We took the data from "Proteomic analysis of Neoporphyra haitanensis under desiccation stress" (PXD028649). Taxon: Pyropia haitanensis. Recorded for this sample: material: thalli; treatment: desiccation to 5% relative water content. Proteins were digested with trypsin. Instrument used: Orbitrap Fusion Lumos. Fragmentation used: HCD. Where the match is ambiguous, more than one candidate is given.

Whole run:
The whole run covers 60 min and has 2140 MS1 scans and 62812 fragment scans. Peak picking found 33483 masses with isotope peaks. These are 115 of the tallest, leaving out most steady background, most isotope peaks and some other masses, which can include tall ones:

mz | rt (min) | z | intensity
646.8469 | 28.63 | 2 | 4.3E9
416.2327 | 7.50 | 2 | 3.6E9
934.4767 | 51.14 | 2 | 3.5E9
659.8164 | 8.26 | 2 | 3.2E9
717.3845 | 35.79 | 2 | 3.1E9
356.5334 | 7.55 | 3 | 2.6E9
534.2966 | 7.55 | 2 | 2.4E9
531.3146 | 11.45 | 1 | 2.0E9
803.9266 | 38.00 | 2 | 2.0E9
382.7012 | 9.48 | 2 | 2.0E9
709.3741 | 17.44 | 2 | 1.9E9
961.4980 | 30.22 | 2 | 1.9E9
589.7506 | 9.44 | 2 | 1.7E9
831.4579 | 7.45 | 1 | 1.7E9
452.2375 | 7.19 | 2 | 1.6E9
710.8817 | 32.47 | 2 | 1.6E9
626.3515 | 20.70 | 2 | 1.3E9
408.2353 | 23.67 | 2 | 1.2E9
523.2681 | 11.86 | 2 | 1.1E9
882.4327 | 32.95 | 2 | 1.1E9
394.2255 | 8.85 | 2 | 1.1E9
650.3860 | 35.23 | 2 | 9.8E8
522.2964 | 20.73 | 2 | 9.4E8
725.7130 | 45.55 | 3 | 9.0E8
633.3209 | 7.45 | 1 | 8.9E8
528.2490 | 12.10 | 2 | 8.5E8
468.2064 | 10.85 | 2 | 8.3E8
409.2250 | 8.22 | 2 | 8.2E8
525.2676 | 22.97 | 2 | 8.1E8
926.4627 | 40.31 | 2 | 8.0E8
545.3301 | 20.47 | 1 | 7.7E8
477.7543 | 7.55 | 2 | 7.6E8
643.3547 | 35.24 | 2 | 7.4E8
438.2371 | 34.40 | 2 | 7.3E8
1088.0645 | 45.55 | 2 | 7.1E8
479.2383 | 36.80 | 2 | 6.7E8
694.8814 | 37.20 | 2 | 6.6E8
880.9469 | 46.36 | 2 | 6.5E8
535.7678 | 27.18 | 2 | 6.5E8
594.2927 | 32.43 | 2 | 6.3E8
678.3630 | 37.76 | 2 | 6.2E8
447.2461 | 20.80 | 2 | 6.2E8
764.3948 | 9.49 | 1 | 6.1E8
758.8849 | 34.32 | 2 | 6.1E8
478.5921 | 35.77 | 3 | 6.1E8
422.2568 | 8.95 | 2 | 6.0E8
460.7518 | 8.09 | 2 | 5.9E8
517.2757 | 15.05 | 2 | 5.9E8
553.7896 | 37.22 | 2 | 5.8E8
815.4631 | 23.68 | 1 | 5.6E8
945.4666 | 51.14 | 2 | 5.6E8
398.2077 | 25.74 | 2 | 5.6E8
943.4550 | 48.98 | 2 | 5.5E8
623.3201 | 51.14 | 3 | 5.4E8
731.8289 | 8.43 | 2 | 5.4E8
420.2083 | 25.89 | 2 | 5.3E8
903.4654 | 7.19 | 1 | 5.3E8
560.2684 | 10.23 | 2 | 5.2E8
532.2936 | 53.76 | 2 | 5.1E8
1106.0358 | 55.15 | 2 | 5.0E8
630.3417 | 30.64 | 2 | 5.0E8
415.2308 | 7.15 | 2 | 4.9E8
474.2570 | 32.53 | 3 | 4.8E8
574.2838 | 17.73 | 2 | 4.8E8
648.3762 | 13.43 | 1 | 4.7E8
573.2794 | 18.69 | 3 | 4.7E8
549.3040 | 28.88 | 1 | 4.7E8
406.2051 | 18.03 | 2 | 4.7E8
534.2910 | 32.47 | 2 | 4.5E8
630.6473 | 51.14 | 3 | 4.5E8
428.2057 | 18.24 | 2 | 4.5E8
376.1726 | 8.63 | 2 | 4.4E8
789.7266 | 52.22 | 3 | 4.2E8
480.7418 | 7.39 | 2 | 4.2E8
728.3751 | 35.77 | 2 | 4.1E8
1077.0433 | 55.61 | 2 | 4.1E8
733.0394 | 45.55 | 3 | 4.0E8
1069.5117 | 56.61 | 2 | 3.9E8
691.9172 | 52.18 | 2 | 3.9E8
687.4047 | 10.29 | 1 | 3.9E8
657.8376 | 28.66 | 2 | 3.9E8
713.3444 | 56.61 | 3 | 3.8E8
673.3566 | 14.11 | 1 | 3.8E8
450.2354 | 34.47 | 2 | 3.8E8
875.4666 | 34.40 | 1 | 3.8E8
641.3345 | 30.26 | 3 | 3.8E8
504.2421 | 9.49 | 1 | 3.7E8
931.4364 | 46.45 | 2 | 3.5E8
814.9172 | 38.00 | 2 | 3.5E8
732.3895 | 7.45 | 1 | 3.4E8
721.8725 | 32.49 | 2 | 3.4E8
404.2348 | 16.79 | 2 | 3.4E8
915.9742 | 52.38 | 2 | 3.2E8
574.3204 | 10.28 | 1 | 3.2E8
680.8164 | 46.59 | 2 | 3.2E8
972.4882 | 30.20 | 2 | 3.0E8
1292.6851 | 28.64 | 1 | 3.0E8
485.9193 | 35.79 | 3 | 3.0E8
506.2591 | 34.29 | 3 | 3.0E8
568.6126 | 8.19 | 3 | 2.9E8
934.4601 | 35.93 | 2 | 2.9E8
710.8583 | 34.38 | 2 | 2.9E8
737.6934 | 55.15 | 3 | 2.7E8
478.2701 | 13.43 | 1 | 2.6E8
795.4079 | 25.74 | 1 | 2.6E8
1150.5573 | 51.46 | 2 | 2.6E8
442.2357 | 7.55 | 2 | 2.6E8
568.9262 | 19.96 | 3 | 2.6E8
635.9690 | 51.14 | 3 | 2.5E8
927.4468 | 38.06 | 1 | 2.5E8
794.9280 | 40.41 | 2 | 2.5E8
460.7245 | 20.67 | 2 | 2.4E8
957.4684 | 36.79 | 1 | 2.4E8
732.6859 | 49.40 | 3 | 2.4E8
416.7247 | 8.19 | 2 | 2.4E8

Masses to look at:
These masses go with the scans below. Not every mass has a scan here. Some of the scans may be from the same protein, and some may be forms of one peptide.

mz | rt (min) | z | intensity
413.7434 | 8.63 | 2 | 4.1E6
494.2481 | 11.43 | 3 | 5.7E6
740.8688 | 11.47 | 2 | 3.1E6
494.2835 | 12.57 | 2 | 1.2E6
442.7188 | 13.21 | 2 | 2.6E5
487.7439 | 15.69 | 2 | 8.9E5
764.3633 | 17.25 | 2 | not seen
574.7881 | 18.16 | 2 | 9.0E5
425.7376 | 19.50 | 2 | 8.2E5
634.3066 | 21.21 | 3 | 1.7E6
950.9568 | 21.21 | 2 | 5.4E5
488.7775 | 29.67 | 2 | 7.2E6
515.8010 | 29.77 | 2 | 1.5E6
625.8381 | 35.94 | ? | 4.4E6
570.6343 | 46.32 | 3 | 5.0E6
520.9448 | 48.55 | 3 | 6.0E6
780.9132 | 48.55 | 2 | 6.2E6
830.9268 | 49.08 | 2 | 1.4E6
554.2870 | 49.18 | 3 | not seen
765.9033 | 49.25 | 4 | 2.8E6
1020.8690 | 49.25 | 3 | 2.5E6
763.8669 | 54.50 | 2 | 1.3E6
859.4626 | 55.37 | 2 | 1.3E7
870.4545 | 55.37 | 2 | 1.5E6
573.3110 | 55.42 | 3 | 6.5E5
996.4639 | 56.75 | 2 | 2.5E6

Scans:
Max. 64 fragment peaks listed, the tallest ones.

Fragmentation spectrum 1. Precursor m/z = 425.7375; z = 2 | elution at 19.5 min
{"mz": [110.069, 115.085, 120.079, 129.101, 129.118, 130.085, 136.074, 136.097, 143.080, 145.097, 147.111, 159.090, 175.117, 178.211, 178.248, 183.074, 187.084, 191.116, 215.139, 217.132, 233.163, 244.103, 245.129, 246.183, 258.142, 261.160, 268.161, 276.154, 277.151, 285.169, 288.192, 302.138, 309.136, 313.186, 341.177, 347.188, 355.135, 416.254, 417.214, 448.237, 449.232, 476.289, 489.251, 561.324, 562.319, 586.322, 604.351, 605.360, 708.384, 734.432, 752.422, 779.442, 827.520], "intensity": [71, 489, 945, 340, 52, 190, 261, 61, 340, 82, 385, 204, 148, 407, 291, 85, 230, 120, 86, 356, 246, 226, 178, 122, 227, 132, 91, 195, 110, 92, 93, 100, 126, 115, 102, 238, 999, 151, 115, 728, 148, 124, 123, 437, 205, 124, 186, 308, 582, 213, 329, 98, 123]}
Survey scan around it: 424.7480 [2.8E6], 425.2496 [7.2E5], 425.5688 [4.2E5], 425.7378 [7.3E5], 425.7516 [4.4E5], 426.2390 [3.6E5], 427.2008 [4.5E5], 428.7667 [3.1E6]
Peptide call: AAFLTAEK
ID confidence: firm, 99%
From: Uncharacterized protein (I4F81_008614, A0ACC3C810, Pyropia yezoensis)
Assigned peaks:
115.09 → a2
120.08 → imm F
129.10 → y1-H2O
130.09 → y1-NH3
143.08 → b2
147.11 → y1
258.14 → y2-H2O
276.15 → y2
347.19 → y3
417.21 → precursor-NH3++
448.24 → y4
561.32 → y5
708.38 → y6

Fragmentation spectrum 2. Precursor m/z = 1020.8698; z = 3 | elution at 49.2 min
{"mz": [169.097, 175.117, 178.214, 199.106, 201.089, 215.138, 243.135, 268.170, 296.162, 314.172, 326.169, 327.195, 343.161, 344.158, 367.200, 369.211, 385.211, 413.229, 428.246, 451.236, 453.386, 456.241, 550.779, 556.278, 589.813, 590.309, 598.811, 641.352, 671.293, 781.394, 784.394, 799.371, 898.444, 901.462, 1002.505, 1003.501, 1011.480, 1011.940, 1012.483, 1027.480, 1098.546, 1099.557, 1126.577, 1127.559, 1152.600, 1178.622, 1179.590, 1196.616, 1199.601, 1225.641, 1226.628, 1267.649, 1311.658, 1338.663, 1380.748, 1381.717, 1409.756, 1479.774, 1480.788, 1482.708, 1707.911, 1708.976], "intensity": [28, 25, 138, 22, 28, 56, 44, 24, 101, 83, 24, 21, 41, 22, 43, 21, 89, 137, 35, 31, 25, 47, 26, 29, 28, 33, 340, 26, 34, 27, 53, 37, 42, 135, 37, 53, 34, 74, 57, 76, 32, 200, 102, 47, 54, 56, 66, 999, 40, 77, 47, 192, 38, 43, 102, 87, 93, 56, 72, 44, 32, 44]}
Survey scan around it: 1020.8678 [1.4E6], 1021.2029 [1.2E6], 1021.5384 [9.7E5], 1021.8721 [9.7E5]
Peptide call: ELAAAPDLETDKVEVVLAPPTPYLDHTR
ID confidence: firm, 99%
From: Triosephosphate isomerase (K7WKJ3, Pyropia haitanensis)
Assigned peaks:
169.10 → internal AP
175.12 → y1
215.14 → a2
243.14 → b2
296.16 → b3-H2O
314.17 → b3
367.20 → b4-H2O
385.21 → b4
413.23 → y3
451.24 → y7++
456.24 → b5
556.28 → internal PPTPY
598.81 → y10++
671.29 → internal PDLETD
781.39 → b8
901.46 → y7
1002.51 → y8
1011.48 → b10
1099.56 → y9
1179.59 → y10-NH3
1196.62 → y10
1267.65 → y11
1380.75 → y12
1409.76 → y26++
1479.77 → y13
1480.79 → y13 iso1
1482.71 → b14
1707.91 → y15

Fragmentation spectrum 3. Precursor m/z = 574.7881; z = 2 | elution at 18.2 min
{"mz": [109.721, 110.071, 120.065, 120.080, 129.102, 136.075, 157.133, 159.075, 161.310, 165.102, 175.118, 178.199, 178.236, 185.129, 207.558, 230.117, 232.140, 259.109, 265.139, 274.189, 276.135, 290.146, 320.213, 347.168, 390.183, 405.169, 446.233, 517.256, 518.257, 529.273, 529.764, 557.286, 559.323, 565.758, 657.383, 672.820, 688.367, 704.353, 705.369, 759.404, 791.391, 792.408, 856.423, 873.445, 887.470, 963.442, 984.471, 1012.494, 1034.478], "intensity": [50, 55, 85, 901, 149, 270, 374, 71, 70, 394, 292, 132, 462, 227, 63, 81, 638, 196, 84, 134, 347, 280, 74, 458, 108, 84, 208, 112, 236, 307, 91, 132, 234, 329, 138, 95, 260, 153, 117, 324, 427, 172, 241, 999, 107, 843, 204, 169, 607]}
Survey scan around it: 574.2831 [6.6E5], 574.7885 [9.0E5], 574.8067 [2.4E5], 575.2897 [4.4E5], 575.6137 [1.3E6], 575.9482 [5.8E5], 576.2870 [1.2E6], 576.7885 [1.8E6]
Peptide call: FQNAELVN[+0.9840]GR
ID confidence: firm, 99%
From: Light-harvesting protein (J9V789, Pyropia yezoensis)
Assigned peaks:
120.08 → imm F
175.12 → y1
232.14 → y2
259.11 → b2-NH3
276.14 → b2
347.17 → y3
390.18 → b3
446.23 → y4
559.32 → y5
688.37 → y6
759.40 → y7
856.42 → y8-NH3
873.45 → y8
984.47 → y9-NH3

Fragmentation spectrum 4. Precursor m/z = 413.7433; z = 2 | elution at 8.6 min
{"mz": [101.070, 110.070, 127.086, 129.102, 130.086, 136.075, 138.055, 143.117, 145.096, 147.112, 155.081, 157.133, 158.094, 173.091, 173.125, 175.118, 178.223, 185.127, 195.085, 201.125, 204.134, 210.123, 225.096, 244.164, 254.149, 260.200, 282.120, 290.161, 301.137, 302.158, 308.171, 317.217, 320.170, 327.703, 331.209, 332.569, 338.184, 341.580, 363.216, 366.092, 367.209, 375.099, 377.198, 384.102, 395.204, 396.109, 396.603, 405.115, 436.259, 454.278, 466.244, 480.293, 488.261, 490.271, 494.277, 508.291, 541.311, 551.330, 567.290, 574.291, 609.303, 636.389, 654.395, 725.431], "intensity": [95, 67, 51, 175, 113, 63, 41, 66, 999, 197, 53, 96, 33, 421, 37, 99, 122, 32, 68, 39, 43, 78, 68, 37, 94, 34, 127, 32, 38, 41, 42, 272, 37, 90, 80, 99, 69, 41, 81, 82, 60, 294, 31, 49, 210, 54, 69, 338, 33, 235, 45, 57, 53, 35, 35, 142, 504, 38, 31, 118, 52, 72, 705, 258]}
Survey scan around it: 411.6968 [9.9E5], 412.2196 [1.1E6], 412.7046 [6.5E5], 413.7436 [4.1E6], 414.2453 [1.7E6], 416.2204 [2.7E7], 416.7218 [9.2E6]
Peptide call: TALSHGLK
ID confidence: firm, 99%
From: Triosephosphate isomerase (K7WKJ3, Pyropia haitanensis)
Assigned peaks:
110.07 → imm H
129.10 → y1-H2O
130.09 → y1-NH3
145.10 → a2
147.11 → y1
155.08 → b2-H2O
157.13 → internal AL-CO
173.09 → b2
185.13 → internal AL
201.13 → internal LS
260.20 → y2
282.12 → internal SHG
308.17 → internal HGL
317.22 → y3
320.17 → internal LSH-H2O
327.70 → y6++
338.18 → internal LSH
363.22 → y7++
395.20 → internal LSHG
454.28 → y4
541.31 → y5
567.29 → b6
636.39 → y6-H2O
654.40 → y6
725.43 → y7

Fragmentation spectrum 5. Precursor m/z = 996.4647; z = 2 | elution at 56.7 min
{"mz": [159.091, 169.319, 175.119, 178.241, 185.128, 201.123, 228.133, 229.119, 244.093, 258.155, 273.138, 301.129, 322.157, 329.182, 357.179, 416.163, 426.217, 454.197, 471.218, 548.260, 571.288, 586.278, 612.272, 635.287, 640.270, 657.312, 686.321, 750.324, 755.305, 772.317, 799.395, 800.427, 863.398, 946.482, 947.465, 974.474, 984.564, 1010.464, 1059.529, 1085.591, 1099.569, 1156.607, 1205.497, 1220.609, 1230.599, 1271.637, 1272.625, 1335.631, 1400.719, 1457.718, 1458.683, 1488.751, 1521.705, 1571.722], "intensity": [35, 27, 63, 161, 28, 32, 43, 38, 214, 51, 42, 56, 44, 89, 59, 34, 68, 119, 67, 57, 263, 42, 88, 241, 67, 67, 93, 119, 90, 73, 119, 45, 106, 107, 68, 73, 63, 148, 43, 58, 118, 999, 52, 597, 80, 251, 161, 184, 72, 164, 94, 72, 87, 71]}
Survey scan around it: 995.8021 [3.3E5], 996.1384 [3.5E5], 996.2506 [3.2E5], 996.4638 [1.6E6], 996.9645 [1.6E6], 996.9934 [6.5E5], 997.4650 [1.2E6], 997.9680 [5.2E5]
Peptide call: AGDLNWDPLFLDSPEM[+15.9949]R
ID confidence: firm, 99%
From: Uncharacterized protein (I4F81_008211, A0ACC3C5V3, Pyropia yezoensis)
Assigned peaks:
159.09 → imm W
175.12 → y1
244.09 → b3
258.16 → y2-CH4SO
322.16 → y2
329.18 → a4
357.18 → b4
454.20 → b5-NH3
471.22 → b5
548.26 → y4
571.29 → y5-CH4SO
635.29 → y5
640.27 → b6-NH3
657.31 → b6
750.32 → y6
755.31 → b7-NH3
772.32 → b7
799.40 → y7-CH4SO
863.40 → y7
1010.46 → y8
1156.61 → y10-CH4SO
1220.61 → y10
1271.64 → y11-CH4SO
1335.63 → y11
1457.72 → y12-CH4SO
1521.71 → y12

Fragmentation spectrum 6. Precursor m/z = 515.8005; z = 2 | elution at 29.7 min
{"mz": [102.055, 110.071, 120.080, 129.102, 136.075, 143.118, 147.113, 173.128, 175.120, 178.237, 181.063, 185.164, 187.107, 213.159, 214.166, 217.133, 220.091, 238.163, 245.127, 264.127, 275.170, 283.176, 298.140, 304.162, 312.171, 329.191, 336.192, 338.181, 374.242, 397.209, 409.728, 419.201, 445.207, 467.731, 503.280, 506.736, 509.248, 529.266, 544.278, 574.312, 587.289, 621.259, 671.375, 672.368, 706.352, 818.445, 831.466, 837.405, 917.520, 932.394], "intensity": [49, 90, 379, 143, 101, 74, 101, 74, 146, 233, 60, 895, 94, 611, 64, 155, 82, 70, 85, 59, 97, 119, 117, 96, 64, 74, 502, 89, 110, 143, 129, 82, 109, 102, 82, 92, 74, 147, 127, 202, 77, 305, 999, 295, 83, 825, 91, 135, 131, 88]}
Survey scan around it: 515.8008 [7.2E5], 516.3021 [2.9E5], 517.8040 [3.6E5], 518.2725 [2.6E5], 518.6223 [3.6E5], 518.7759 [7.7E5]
Peptide call: IVFPAEVQK
ID confidence: firm, 99%
From: Uncharacterized protein (I4F81_009634, A0ACC3CBH3, Pyropia yezoensis)
Assigned peaks:
102.06 → imm E
120.08 → imm F
129.10 → y1-H2O
147.11 → y1
185.16 → a2
213.16 → b2
275.17 → y2
298.14 → internal PAE
336.19 → y6++
374.24 → y3
397.21 → internal PAEV
409.73 → y7++
445.21 → internal FPAE
503.28 → y4
574.31 → y5
671.38 → y6
818.45 → y7
917.52 → y8

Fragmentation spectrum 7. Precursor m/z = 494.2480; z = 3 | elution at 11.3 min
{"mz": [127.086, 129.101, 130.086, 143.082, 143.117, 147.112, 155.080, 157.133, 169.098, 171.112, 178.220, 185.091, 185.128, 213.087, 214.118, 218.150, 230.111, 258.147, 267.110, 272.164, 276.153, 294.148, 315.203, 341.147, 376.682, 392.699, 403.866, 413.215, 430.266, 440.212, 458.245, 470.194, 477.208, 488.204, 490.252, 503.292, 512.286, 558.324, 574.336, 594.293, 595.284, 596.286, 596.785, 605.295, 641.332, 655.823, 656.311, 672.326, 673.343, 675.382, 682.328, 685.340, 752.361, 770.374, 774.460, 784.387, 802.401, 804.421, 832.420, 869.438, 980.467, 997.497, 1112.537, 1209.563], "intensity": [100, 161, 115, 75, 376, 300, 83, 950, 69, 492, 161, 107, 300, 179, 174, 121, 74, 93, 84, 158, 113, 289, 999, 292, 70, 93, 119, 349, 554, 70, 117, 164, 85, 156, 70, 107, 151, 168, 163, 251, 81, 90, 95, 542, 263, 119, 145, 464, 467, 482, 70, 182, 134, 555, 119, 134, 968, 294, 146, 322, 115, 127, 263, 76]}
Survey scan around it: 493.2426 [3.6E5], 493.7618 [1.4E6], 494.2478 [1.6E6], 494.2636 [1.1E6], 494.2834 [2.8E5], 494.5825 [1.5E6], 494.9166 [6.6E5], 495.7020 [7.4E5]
Peptide call: VATPDQVEEVHEK
ID confidence: firm, 99%
From: Triosephosphate isomerase (K7WKJ3, Pyropia haitanensis)
Assigned peaks:
129.10 → y1-H2O
130.09 → y1-NH3
143.12 → a2
147.11 → y1
171.11 → b2
258.15 → y2-H2O
272.16 → b3
276.15 → y2
341.15 → internal PDQ
376.68 → y6-H2O++
403.87 → y10+++
413.22 → y3
490.25 → y8-H2O++
512.29 → y4
594.29 → b6-H2O
595.28 → b6-NH3
596.29 → y10-H2O++
596.79 → y10-NH3++
605.30 → y10++
641.33 → y5
655.82 → y11++
682.33 → y12-H2O++
752.36 → y6-H2O
770.37 → y6
869.44 → y7
980.47 → y8-NH3
997.50 → y8
1112.54 → y9
1209.56 → y10

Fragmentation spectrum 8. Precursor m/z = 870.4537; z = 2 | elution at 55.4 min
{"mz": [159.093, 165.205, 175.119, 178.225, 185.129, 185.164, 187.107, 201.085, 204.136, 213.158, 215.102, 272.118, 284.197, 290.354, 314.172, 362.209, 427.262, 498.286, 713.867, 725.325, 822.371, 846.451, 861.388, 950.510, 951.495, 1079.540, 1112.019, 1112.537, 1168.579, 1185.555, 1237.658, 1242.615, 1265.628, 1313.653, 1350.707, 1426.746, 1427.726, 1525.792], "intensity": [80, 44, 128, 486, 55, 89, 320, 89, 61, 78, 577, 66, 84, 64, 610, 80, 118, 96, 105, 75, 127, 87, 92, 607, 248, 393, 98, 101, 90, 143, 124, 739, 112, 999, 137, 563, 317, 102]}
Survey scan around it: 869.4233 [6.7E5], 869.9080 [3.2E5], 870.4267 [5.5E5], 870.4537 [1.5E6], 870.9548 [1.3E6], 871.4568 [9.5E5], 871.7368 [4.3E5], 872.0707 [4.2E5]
Peptide call: DVVIAYEPVWAIGTGK and a sodium ion in place of a proton (+21.982 Da), position not fixed by the fragments
ID confidence: good, 90%
From: Triosephosphate isomerase (K7WKJ3, Pyropia haitanensis)
Assigned peaks:
159.09 → imm W
185.13 → internal IA
185.16 → internal VI-CO
187.11 → a2
204.14 → y2
213.16 → internal VI
215.10 → b2
284.20 → internal VIA
314.17 → b3
362.21 → y4
427.26 → b4
498.29 → b5
713.87 → y13++
1079.54 → y10
1242.62 → y11
1265.63 → b11
1313.65 → y12
1426.75 → y13
1525.79 → y14

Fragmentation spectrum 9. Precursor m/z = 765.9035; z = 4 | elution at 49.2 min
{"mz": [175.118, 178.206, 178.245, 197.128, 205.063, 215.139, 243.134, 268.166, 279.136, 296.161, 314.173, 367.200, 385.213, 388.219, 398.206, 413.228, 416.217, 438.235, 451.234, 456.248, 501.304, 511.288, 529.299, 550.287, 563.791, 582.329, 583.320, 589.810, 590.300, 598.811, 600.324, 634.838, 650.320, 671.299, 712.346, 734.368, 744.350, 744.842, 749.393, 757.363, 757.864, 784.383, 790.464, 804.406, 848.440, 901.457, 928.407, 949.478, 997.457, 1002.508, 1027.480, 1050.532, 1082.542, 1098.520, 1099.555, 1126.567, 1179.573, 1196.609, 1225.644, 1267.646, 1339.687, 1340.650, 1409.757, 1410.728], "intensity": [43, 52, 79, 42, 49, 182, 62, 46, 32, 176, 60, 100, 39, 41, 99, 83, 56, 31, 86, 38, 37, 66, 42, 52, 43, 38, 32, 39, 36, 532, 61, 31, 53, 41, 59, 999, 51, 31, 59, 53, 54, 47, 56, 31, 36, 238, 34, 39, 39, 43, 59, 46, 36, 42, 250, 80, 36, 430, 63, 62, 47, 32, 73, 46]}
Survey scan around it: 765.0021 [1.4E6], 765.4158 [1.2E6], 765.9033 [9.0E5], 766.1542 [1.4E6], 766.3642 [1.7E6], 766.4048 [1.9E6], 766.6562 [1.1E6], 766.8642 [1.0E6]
Same neutral mass as scan 2, in a different charge state and at about the same time. Recurring here: scan 2's y7, y7++, y8, y9, y10, y10++, y11 and y26++.
Peptide call: ELAAAPDLETDKVEVVLAPPTPYLDHTR
ID confidence: good, 90%
From: Triosephosphate isomerase (K7WKJ3, Pyropia haitanensis)
Assigned peaks:
175.12 → y1
215.14 → a2
243.13 → b2
296.16 → b3-H2O
314.17 → b3
367.20 → b4-H2O
385.21 → b4
413.23 → y3
438.24 → b5-H2O
451.23 → y7++
456.25 → b5
550.29 → y9++
589.81 → y10-H2O++
590.30 → y10-NH3++
598.81 → y10++
650.32 → b7-H2O
804.41 → y6
901.46 → y7
1002.51 → y8
1082.54 → y9-NH3
1099.56 → y9
1179.57 → y10-NH3
1196.61 → y10
1267.65 → y11
1409.76 → y26++

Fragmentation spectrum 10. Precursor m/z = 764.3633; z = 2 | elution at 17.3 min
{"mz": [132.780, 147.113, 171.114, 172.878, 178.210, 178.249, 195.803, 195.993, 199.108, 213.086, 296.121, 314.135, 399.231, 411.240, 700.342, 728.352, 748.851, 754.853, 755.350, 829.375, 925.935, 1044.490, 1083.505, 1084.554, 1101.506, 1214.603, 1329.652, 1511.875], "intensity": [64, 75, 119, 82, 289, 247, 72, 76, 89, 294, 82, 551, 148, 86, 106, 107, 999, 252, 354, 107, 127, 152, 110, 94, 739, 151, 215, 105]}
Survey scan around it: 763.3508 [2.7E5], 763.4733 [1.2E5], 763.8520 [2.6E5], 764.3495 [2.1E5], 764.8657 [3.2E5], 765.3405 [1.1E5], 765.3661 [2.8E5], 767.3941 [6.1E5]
Peptide call: TPDIGGSATTTDYTK
ID confidence: good, 90%
From: Uncharacterized protein (I4F81_003618, A0ACC3BSN9, Pyropia yezoensis)
Assigned peaks:
147.11 → y1
171.11 → a2
199.11 → b2
213.09 → internal PD
296.12 → b3-H2O
314.14 → b3
728.35 → y6
755.35 → precursor-H2O++
1044.49 → y10
1083.51 → y11-H2O
1101.51 → y11
1214.60 → y12

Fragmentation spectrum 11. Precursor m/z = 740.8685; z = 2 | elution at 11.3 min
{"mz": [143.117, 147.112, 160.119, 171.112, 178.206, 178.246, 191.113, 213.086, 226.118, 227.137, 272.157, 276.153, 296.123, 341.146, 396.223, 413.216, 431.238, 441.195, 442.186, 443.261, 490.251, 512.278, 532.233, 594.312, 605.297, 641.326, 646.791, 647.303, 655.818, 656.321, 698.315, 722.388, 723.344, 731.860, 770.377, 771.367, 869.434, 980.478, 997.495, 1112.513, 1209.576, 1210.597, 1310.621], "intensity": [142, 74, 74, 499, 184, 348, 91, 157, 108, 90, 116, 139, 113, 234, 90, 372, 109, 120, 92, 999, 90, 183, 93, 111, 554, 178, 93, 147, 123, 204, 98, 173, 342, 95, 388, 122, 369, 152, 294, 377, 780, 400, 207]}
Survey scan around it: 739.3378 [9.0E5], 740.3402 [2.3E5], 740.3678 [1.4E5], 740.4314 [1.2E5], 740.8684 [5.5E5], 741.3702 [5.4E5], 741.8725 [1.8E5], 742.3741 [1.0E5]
Same neutral mass as scan 7, in a different charge state and at about the same time. Recurring here: that scan's y5, y6, y7, y8, y9, y10, y10++ and y11++.
Peptide call: VATPDQVEEVHEK
ID confidence: firm, 99%
From: Triosephosphate isomerase (K7WKJ3, Pyropia haitanensis)
Assigned peaks:
143.12 → a2
147.11 → y1
171.11 → b2
213.09 → internal PD
272.16 → b3
276.15 → y2
341.15 → internal PDQ
413.22 → y3
490.25 → y8-H2O++
512.28 → y4
605.30 → y10++
641.33 → y5
647.30 → y11-NH3++
655.82 → y11++
731.86 → precursor-H2O++
770.38 → y6
869.43 → y7
980.48 → y8-NH3
997.50 → y8
1112.51 → y9
1209.58 → y10
1310.62 → y11

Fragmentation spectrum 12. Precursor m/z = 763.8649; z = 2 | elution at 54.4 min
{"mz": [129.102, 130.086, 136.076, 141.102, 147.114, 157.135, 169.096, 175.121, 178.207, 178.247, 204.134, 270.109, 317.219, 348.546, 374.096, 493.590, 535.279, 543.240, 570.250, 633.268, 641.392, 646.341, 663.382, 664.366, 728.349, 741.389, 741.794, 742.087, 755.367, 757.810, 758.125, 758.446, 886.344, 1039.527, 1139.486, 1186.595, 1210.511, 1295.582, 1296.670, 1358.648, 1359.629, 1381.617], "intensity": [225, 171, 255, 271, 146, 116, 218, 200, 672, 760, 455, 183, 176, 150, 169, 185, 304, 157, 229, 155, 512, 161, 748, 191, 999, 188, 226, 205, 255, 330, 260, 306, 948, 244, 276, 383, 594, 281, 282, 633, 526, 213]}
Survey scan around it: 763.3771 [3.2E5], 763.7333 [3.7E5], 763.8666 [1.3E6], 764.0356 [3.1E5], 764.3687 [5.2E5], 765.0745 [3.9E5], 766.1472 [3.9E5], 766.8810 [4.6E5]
Peptide call: APGDFNFDPLNLGK + a sodium ion in place of a proton (+21.982 Da) (site open)
ID confidence: good, 90%
From: Uncharacterized protein (I4F81_009187, A0ACC3C8Q6, Pyropia yezoensis)
Assigned peaks:
129.10 → y1-H2O
130.09 → y1-NH3
141.10 → a2
147.11 → y1
169.10 → b2
204.13 → y2
270.11 → internal PGD
317.22 → y3
641.39 → y6
728.35 → y13++
755.37 → precursor-NH3++
886.34 → b8
1039.53 → y9
1186.60 → y10
1210.51 → b11
1358.65 → y12

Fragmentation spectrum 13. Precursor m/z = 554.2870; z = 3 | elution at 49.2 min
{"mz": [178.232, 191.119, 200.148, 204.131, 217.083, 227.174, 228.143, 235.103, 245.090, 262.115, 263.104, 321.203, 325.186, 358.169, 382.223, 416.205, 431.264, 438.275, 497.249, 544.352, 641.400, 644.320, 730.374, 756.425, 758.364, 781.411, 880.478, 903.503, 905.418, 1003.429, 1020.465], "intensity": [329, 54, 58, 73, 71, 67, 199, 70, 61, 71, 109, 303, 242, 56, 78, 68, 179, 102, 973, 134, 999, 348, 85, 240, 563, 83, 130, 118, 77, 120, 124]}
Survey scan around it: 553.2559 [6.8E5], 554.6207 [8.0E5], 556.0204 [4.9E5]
Against scan 12, this peptide measures about 134.12 Da heavier. Shared peaks include that scan's y2 and y6. Moved by the same mass: scan 12's b8 to 1020.47 (b9 here).
Peptide call: RAPGDFNFDPLNLGK
ID confidence: firm, 99%
From: Uncharacterized protein (I4F81_009187, A0ACC3C8Q6, Pyropia yezoensis)
Assigned peaks:
200.15 → a2
204.13 → y2
228.14 → b2
263.10 → internal DF
321.20 → y6++
325.19 → internal PLN
382.22 → b4
431.26 → y4
438.28 → internal PLNL
497.25 → b5
544.35 → y5
641.40 → y6
644.32 → b6
756.43 → y7
758.36 → b7
903.50 → y8
905.42 → b8
1003.43 → b9-NH3
1020.47 → b9

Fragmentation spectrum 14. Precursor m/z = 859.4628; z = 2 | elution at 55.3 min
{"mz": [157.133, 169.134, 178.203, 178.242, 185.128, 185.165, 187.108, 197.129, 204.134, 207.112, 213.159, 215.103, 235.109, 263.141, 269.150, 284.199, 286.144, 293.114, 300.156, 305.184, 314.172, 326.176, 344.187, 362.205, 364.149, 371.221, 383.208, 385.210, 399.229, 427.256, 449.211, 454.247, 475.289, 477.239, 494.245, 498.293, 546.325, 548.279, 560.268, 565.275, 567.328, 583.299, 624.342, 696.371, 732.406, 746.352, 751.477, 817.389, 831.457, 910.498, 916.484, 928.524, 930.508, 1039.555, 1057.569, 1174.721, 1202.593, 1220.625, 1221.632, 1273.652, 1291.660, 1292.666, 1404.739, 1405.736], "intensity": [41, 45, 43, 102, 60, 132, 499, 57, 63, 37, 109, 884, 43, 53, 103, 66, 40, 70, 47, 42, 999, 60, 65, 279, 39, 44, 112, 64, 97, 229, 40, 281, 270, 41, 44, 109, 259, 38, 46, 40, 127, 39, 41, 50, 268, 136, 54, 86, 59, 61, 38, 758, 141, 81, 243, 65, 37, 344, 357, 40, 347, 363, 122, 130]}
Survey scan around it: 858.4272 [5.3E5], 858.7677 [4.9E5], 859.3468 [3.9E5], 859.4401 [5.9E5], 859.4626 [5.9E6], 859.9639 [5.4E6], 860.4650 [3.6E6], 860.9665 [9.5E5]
Relative to scan 8, this peptide measures about 21.98 Da lighter. Recurring here: that scan's b2, b3, b4, b5, y2 and y4. Shifted by that mass: scan 8's y10 to 1057.57, y11 to 1220.63, y12 to 1291.66, y13 to 1404.74.
Peptide call: DVVIAYEPVWAIGTGK
ID confidence: firm, 99%
From: Triosephosphate isomerase (K7WKJ3, Pyropia haitanensis)
Assigned peaks:
157.13 → internal IA-CO
169.13 → internal PV-CO
185.13 → internal IA
185.17 → internal VI-CO
187.11 → a2
197.13 → internal PV
204.13 → y2
207.11 → internal AY-CO
213.16 → internal VI
215.10 → b2
235.11 → internal AY
284.20 → internal VIA
293.11 → internal YE
305.18 → y3
314.17 → b3
362.21 → y4
364.15 → internal AYE
383.21 → internal PVW
427.26 → b4
454.25 → internal PVWA
475.29 → y5
498.29 → b5
546.33 → y6
567.33 → internal PVWAI
732.41 → y7
928.52 → y9
1039.56 → y10-H2O
1057.57 → y10
1220.63 → y11
1221.63 → y11 iso1
1273.65 → y12-H2O
1291.66 → y12
1292.67 → y12 iso1
1404.74 → y13
1405.74 → y13 iso1

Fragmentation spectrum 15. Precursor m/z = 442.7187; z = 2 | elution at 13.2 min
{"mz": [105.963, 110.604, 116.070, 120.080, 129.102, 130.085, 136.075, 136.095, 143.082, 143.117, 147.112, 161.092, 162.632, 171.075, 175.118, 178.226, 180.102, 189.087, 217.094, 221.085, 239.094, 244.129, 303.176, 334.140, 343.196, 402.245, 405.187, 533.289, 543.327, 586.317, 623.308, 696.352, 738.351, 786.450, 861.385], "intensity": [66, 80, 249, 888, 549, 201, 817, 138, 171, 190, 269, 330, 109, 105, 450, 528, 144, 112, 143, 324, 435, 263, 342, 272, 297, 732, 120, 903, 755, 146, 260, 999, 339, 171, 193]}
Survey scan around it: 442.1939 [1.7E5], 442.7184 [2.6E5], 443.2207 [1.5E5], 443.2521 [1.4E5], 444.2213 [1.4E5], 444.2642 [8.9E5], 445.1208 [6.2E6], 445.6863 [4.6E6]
Peptide call: STYMVGAR
ID confidence: good, 95%
From: Uncharacterized protein (I4F81_005766, A0ACC3BZ28, Pyropia yezoensis)
Assigned peaks:
136.08 → imm Y
161.09 → a2
171.08 → b2-H2O
175.12 → y1
189.09 → b2
303.18 → y3
334.14 → b3-H2O
402.25 → y4
533.29 → y5
696.35 → y6

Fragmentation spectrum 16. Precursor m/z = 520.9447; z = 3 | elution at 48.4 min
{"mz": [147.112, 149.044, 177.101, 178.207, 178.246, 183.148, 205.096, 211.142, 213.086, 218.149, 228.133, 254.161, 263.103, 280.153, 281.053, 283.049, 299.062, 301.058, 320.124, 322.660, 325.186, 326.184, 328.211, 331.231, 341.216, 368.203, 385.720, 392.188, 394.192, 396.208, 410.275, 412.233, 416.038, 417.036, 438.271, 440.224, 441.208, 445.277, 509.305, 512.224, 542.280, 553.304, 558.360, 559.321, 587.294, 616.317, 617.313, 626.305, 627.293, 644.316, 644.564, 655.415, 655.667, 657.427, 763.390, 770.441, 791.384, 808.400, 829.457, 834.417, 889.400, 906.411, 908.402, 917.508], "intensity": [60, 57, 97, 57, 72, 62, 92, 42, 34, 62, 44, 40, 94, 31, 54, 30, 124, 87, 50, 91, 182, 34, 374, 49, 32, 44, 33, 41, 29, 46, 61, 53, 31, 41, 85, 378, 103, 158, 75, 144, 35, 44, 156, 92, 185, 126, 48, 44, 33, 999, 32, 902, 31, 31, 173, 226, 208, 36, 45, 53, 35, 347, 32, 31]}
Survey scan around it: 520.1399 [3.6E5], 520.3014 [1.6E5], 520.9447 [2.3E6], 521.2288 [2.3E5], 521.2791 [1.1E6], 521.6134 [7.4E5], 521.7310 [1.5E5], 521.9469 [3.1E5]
Peptide call: RPGEFGFDPLNLAK
ID confidence: firm, 99%
From: Light-harvesting protein (J9V789, Pyropia yezoensis)
Assigned peaks:
147.11 → y1
177.10 → internal FG-CO
183.15 → internal PL-CO
205.10 → internal FG
211.14 → internal PL
213.09 → internal DP
218.15 → y2
228.13 → internal LN
254.16 → b2
263.10 → internal FD
320.12 → internal GFD
322.66 → b6++
325.19 → internal PLN
328.21 → y6++
331.23 → y3
341.22 → internal LNL
385.72 → y7++
412.23 → a4
438.27 → internal PLNL
440.22 → b4
445.28 → y4
509.31 → internal PLNLA
558.36 → y5
587.29 → b5
616.32 → a6
617.31 → y11-NH3++
626.31 → b6-H2O
627.29 → b6-NH3
644.32 → b6
655.42 → y6
763.39 → a7
770.44 → y7
791.38 → b7
906.41 → b8
917.51 → y8

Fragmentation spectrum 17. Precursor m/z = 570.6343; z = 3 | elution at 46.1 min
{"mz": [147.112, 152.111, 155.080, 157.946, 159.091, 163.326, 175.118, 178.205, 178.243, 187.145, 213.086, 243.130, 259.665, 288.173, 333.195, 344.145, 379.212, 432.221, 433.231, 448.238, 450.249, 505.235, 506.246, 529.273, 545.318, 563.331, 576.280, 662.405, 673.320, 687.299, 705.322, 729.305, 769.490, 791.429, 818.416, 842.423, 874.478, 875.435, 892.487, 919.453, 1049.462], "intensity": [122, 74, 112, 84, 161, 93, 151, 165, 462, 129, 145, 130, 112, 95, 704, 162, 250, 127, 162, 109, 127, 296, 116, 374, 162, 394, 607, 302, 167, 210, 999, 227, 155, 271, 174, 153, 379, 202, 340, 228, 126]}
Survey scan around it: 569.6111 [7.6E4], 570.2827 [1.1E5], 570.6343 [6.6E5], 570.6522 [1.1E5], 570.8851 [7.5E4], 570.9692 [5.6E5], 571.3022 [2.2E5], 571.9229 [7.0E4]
Peptide call: QLHALVETIEAGDWK
ID confidence: firm, 99%
From: Triosephosphate isomerase (K7WKJ3, Pyropia haitanensis)
Assigned peaks:
147.11 → y1
159.09 → imm W
333.20 → y2
379.21 → b3
450.25 → b4
505.24 → y4
545.32 → b5-H2O
563.33 → b5
576.28 → y5
662.41 → b6
687.30 → y6-H2O
705.32 → y6
791.43 → b7
818.42 → y7
874.48 → b8-H2O
892.49 → b8
919.45 → y8

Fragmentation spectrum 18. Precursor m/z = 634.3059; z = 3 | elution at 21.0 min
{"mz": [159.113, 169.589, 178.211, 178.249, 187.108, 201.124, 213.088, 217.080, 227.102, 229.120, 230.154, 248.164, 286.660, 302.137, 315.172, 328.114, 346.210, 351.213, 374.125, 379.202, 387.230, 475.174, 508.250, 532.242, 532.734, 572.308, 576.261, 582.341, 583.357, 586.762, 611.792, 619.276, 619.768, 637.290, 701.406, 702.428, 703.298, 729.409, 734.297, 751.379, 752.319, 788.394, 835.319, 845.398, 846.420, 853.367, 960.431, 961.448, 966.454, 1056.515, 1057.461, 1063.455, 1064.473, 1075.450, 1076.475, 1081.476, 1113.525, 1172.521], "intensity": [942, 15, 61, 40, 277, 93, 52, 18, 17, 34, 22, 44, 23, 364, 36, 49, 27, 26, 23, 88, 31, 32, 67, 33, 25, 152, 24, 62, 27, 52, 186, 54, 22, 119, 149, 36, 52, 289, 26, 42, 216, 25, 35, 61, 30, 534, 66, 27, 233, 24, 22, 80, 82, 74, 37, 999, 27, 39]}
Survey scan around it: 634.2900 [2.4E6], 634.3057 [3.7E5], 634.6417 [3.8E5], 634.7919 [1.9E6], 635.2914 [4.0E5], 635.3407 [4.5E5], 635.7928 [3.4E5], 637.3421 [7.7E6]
Peptide call: TGRPLGFPDDGSEPEAQK
ID confidence: firm, 99%
From: Uncharacterized protein (I4F81_006759, A0ACC3C255, Pyropia yezoensis)
Assigned peaks:
229.12 → y4-H2O++
286.66 → y5++
315.17 → b3
346.21 → y3
572.31 → y5
582.34 → b6
586.76 → y11++
729.41 → b7
845.40 → y8
960.43 → y9
1056.52 → b10
1057.46 → y10-H2O
1075.45 → y10
1113.53 → b11
1172.52 → y11

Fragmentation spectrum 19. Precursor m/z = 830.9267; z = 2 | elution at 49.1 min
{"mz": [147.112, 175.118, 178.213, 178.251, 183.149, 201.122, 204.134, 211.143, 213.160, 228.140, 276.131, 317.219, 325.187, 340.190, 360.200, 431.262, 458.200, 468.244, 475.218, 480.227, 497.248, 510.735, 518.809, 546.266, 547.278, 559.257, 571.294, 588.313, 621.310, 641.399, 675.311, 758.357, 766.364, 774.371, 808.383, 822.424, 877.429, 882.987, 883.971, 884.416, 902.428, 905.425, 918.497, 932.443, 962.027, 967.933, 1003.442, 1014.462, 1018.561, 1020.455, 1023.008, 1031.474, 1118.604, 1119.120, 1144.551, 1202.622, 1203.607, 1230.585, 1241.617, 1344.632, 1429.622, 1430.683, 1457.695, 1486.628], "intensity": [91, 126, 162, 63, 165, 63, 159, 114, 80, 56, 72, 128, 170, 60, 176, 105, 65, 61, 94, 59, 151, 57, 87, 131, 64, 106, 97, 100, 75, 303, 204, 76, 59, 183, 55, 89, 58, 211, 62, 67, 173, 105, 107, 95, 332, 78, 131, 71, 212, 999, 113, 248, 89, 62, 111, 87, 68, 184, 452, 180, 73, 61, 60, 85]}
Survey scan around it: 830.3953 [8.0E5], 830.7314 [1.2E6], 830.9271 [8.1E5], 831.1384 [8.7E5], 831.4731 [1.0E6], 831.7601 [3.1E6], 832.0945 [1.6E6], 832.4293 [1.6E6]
The same neutral mass as scan 13, in a different charge state and at about the same time. Shared peaks include scan 13's b5, b7, b8, b9, y2, y4 and y6.
Peptide call: RAPGDFNFDPLNLGK
ID confidence: firm, 99%
From: Uncharacterized protein (I4F81_009187, A0ACC3C8Q6, Pyropia yezoensis)
Assigned peaks:
147.11 → y1
204.13 → y2
317.22 → y3
325.19 → internal PLN
431.26 → y4
480.23 → b5-NH3
497.25 → b5
510.74 → b9++
559.26 → b10++
641.40 → y6
758.36 → b7
822.42 → precursor-NH3++
877.43 → a8
905.43 → b8
1020.46 → b9
1230.59 → b11
1344.63 → b12

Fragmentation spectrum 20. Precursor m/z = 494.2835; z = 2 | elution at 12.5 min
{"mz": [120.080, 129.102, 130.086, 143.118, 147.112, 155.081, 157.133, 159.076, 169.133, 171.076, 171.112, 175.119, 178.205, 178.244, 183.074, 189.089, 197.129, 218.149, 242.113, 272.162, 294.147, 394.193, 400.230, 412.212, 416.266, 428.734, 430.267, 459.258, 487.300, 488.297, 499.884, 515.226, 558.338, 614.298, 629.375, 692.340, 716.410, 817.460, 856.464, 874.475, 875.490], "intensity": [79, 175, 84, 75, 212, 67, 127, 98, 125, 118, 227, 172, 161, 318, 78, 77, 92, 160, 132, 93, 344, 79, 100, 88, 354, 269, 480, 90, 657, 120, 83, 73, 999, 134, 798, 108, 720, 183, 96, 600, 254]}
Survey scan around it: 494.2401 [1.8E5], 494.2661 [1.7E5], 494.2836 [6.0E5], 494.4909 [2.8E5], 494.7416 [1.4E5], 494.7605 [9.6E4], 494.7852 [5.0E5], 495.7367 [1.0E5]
Peptide call: LGTSAAAAAVR
ID confidence: firm, 99%
From: Uncharacterized protein (I4F81_006292, A0ACC3C0W0, Pyropia yezoensis)
Assigned peaks:
143.12 → a2
159.08 → internal GT
171.08 → internal TS-H2O
171.11 → b2
175.12 → y1
189.09 → internal TS
272.16 → b3
400.23 → y9-H2O++
416.27 → y4
428.73 → y10-H2O++
487.30 → y5
558.34 → y6
629.38 → y7
716.41 → y8
817.46 → y9
856.46 → y10-H2O
874.48 → y10

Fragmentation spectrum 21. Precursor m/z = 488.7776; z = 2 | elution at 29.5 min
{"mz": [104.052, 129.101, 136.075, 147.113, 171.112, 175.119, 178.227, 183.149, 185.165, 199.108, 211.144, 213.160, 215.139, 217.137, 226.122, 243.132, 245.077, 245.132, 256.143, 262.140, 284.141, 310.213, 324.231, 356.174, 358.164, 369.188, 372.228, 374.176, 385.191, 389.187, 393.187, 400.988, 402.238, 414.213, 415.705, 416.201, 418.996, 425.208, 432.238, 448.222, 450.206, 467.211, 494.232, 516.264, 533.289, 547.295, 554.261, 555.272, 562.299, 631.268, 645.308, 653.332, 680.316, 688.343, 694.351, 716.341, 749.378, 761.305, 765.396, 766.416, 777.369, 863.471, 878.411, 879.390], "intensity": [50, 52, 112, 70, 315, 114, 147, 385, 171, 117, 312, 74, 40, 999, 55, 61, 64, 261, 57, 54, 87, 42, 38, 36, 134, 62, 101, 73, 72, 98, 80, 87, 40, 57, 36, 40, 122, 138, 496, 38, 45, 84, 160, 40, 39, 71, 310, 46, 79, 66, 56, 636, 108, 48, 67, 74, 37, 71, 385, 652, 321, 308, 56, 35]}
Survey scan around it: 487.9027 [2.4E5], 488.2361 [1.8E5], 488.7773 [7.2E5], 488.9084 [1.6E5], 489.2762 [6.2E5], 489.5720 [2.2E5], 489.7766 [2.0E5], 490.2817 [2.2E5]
Peptide call: LPLVESYR
ID confidence: firm, 99%
From: Uncharacterized protein (I4F81_008087, A0ACC3C6Y4, Pyropia yezoensis)
Assigned peaks:
136.08 → imm Y
175.12 → y1
183.15 → a2
211.14 → b2
310.21 → internal PLV
324.23 → b3
432.24 → y7++
554.26 → y4
653.33 → y5
749.38 → y6-NH3
766.42 → y6
863.47 → y7
Looks chimeric with: RPDFEAYVDPQK [z=3] - y1 147.11, y3 372.23, b4 516.26, b5 645.31, b6 716.34

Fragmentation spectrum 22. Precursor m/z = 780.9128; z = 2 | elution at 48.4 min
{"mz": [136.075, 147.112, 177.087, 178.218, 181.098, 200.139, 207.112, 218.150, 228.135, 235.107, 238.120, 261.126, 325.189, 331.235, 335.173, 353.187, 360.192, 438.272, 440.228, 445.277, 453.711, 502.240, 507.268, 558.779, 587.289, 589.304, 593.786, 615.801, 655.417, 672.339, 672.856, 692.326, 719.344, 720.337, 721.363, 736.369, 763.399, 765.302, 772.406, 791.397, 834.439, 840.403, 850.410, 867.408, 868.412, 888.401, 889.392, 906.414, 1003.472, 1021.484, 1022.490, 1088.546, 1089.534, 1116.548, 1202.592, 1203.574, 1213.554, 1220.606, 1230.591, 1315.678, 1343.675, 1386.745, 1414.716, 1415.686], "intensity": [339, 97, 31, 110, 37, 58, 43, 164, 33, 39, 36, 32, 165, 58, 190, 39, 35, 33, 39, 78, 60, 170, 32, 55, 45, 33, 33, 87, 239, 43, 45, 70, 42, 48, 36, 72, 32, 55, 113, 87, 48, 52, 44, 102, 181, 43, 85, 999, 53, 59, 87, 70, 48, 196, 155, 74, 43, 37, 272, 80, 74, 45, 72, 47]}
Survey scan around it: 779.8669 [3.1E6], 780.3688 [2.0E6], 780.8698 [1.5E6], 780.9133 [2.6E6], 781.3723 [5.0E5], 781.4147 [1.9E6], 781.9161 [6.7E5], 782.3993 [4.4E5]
Same neutral mass as scan 16, in a different charge state and at about the same time. Recurring here: scan 16's b5, b7, b8, y1, y2, y3, y4 and y6.
Peptide call: RPGEFGFDPLNLAK
ID confidence: firm, 99%
From: Light-harvesting protein (J9V789, Pyropia yezoensis)
Assigned peaks:
147.11 → y1
200.14 → y2-H2O
218.15 → y2
228.14 → internal LN
325.19 → internal PLN
331.24 → y3
438.27 → internal PLNL
440.23 → b4
445.28 → y4
453.71 → b8++
502.24 → b9++
558.78 → b10++
587.29 → b5
615.80 → b11++
655.42 → y6
672.34 → b12++
772.41 → precursor-NH3++
791.40 → b7
888.40 → b8-H2O
889.39 → b8-NH3
906.41 → b8
1003.47 → b9
1116.55 → b10
1202.59 → a11
1213.55 → b11-NH3
1230.59 → b11
1315.68 → a12
1343.68 → b12
1414.72 → b13

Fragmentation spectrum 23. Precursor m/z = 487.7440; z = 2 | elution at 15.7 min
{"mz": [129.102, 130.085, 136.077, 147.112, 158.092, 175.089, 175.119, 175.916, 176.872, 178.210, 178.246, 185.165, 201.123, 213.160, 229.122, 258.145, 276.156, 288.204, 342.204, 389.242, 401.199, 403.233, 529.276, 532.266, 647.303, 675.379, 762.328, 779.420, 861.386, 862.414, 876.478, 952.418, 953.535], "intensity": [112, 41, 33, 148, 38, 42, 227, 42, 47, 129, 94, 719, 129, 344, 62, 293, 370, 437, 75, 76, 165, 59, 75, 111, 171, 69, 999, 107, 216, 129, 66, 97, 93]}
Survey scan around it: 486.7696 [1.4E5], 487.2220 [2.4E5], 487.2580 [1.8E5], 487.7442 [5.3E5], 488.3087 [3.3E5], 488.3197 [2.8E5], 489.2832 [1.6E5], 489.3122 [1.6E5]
Peptide call: LVDDEDLR
ID confidence: firm, 99%
From: Uncharacterized protein (I4F81_009634, A0ACC3CBH3, Pyropia yezoensis)
Assigned peaks:
158.09 → y1-NH3
175.12 → y1
185.17 → a2
213.16 → b2
288.20 → y2
403.23 → y3
532.27 → y4
647.30 → y5
762.33 → y6
861.39 → y7

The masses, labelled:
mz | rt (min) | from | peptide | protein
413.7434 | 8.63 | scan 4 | TALSHGLK | Triosephosphate isomerase (K7WKJ3)
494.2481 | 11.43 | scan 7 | VATPDQVEEVHEK | Triosephosphate isomerase (K7WKJ3)
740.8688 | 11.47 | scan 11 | VATPDQVEEVHEK | Triosephosphate isomerase (K7WKJ3)
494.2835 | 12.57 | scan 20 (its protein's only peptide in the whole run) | LGTSAAAAAVR | Uncharacterized protein (A0ACC3C0W0) (rests on one peptide)
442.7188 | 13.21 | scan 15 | STYMVGAR | Uncharacterized protein (A0ACC3BZ28)
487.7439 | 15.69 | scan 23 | LVDDEDLR | Uncharacterized protein (A0ACC3CBH3)
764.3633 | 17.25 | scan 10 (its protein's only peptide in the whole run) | TPDIGGSATTTDYTK | Uncharacterized protein (A0ACC3BSN9) (rests on one peptide)
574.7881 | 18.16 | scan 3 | FQNAELVN[+0.9840]GR | Light-harvesting protein (J9V789)
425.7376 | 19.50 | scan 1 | AAFLTAEK | Uncharacterized protein (A0ACC3C810)
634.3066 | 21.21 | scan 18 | TGRPLGFPDDGSEPEAQK | Uncharacterized protein (A0ACC3C255)
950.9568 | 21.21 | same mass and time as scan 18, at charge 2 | TGRPLGFPDDGSEPEAQK | Uncharacterized protein (A0ACC3C255)
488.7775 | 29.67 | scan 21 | LPLVESYR | Uncharacterized protein (A0ACC3C6Y4)
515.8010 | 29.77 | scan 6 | IVFPAEVQK | Uncharacterized protein (A0ACC3CBH3)
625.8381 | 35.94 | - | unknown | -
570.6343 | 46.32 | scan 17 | QLHALVETIEAGDWK | Triosephosphate isomerase (K7WKJ3)
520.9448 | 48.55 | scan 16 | RPGEFGFDPLNLAK | Light-harvesting protein (J9V789)
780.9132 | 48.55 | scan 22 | RPGEFGFDPLNLAK | Light-harvesting protein (J9V789)
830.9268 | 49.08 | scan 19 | RAPGDFNFDPLNLGK | Uncharacterized protein (A0ACC3C8Q6)
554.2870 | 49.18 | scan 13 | RAPGDFNFDPLNLGK | Uncharacterized protein (A0ACC3C8Q6)
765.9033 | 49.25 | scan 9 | ELAAAPDLETDKVEVVLAPPTPYLDHTR | Triosephosphate isomerase (K7WKJ3)
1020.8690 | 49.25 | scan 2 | ELAAAPDLETDKVEVVLAPPTPYLDHTR | Triosephosphate isomerase (K7WKJ3)
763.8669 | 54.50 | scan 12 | APGDFNFDPLNLGK with a sodium ion in place of a proton (+21.982 Da); the site is not settled | Uncharacterized protein (A0ACC3C8Q6)
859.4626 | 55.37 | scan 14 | DVVIAYEPVWAIGTGK | Triosephosphate isomerase (K7WKJ3)
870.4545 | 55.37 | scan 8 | DVVIAYEPVWAIGTGK + a sodium ion in place of a proton (+21.982 Da) (site open) | Triosephosphate isomerase (K7WKJ3)
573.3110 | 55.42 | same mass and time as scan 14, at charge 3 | DVVIAYEPVWAIGTGK | Triosephosphate isomerase (K7WKJ3)
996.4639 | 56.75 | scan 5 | AGDLNWDPLFLDSPEM[+15.9949]R | Uncharacterized protein (A0ACC3C5V3)

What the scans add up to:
- Scans 2, 4, 7, 8, 9, 11, 14 and 17: 5 peptides of Triosephosphate isomerase (K7WKJ3, Pyropia haitanensis). These scans cover residues 73-100, 165-172 and 196-239 of its 307 residues.
- Scans 3, 16 and 22: 2 peptides of Light-harvesting protein (J9V789, Pyropia yezoensis). These scans cover residues 155-168 and 176-185 of its 216 residues.
- Scans 6 and 23: 2 peptides of Uncharacterized protein (I4F81_009634, A0ACC3CBH3, Pyropia yezoensis). These scans cover residues 391-399 and 593-600 of its 643 residues.
- Scans 12, 13 and 19: 2 peptides of Uncharacterized protein (I4F81_009187, A0ACC3C8Q6, Pyropia yezoensis). These scans cover residues 154-168 of its 215 residues.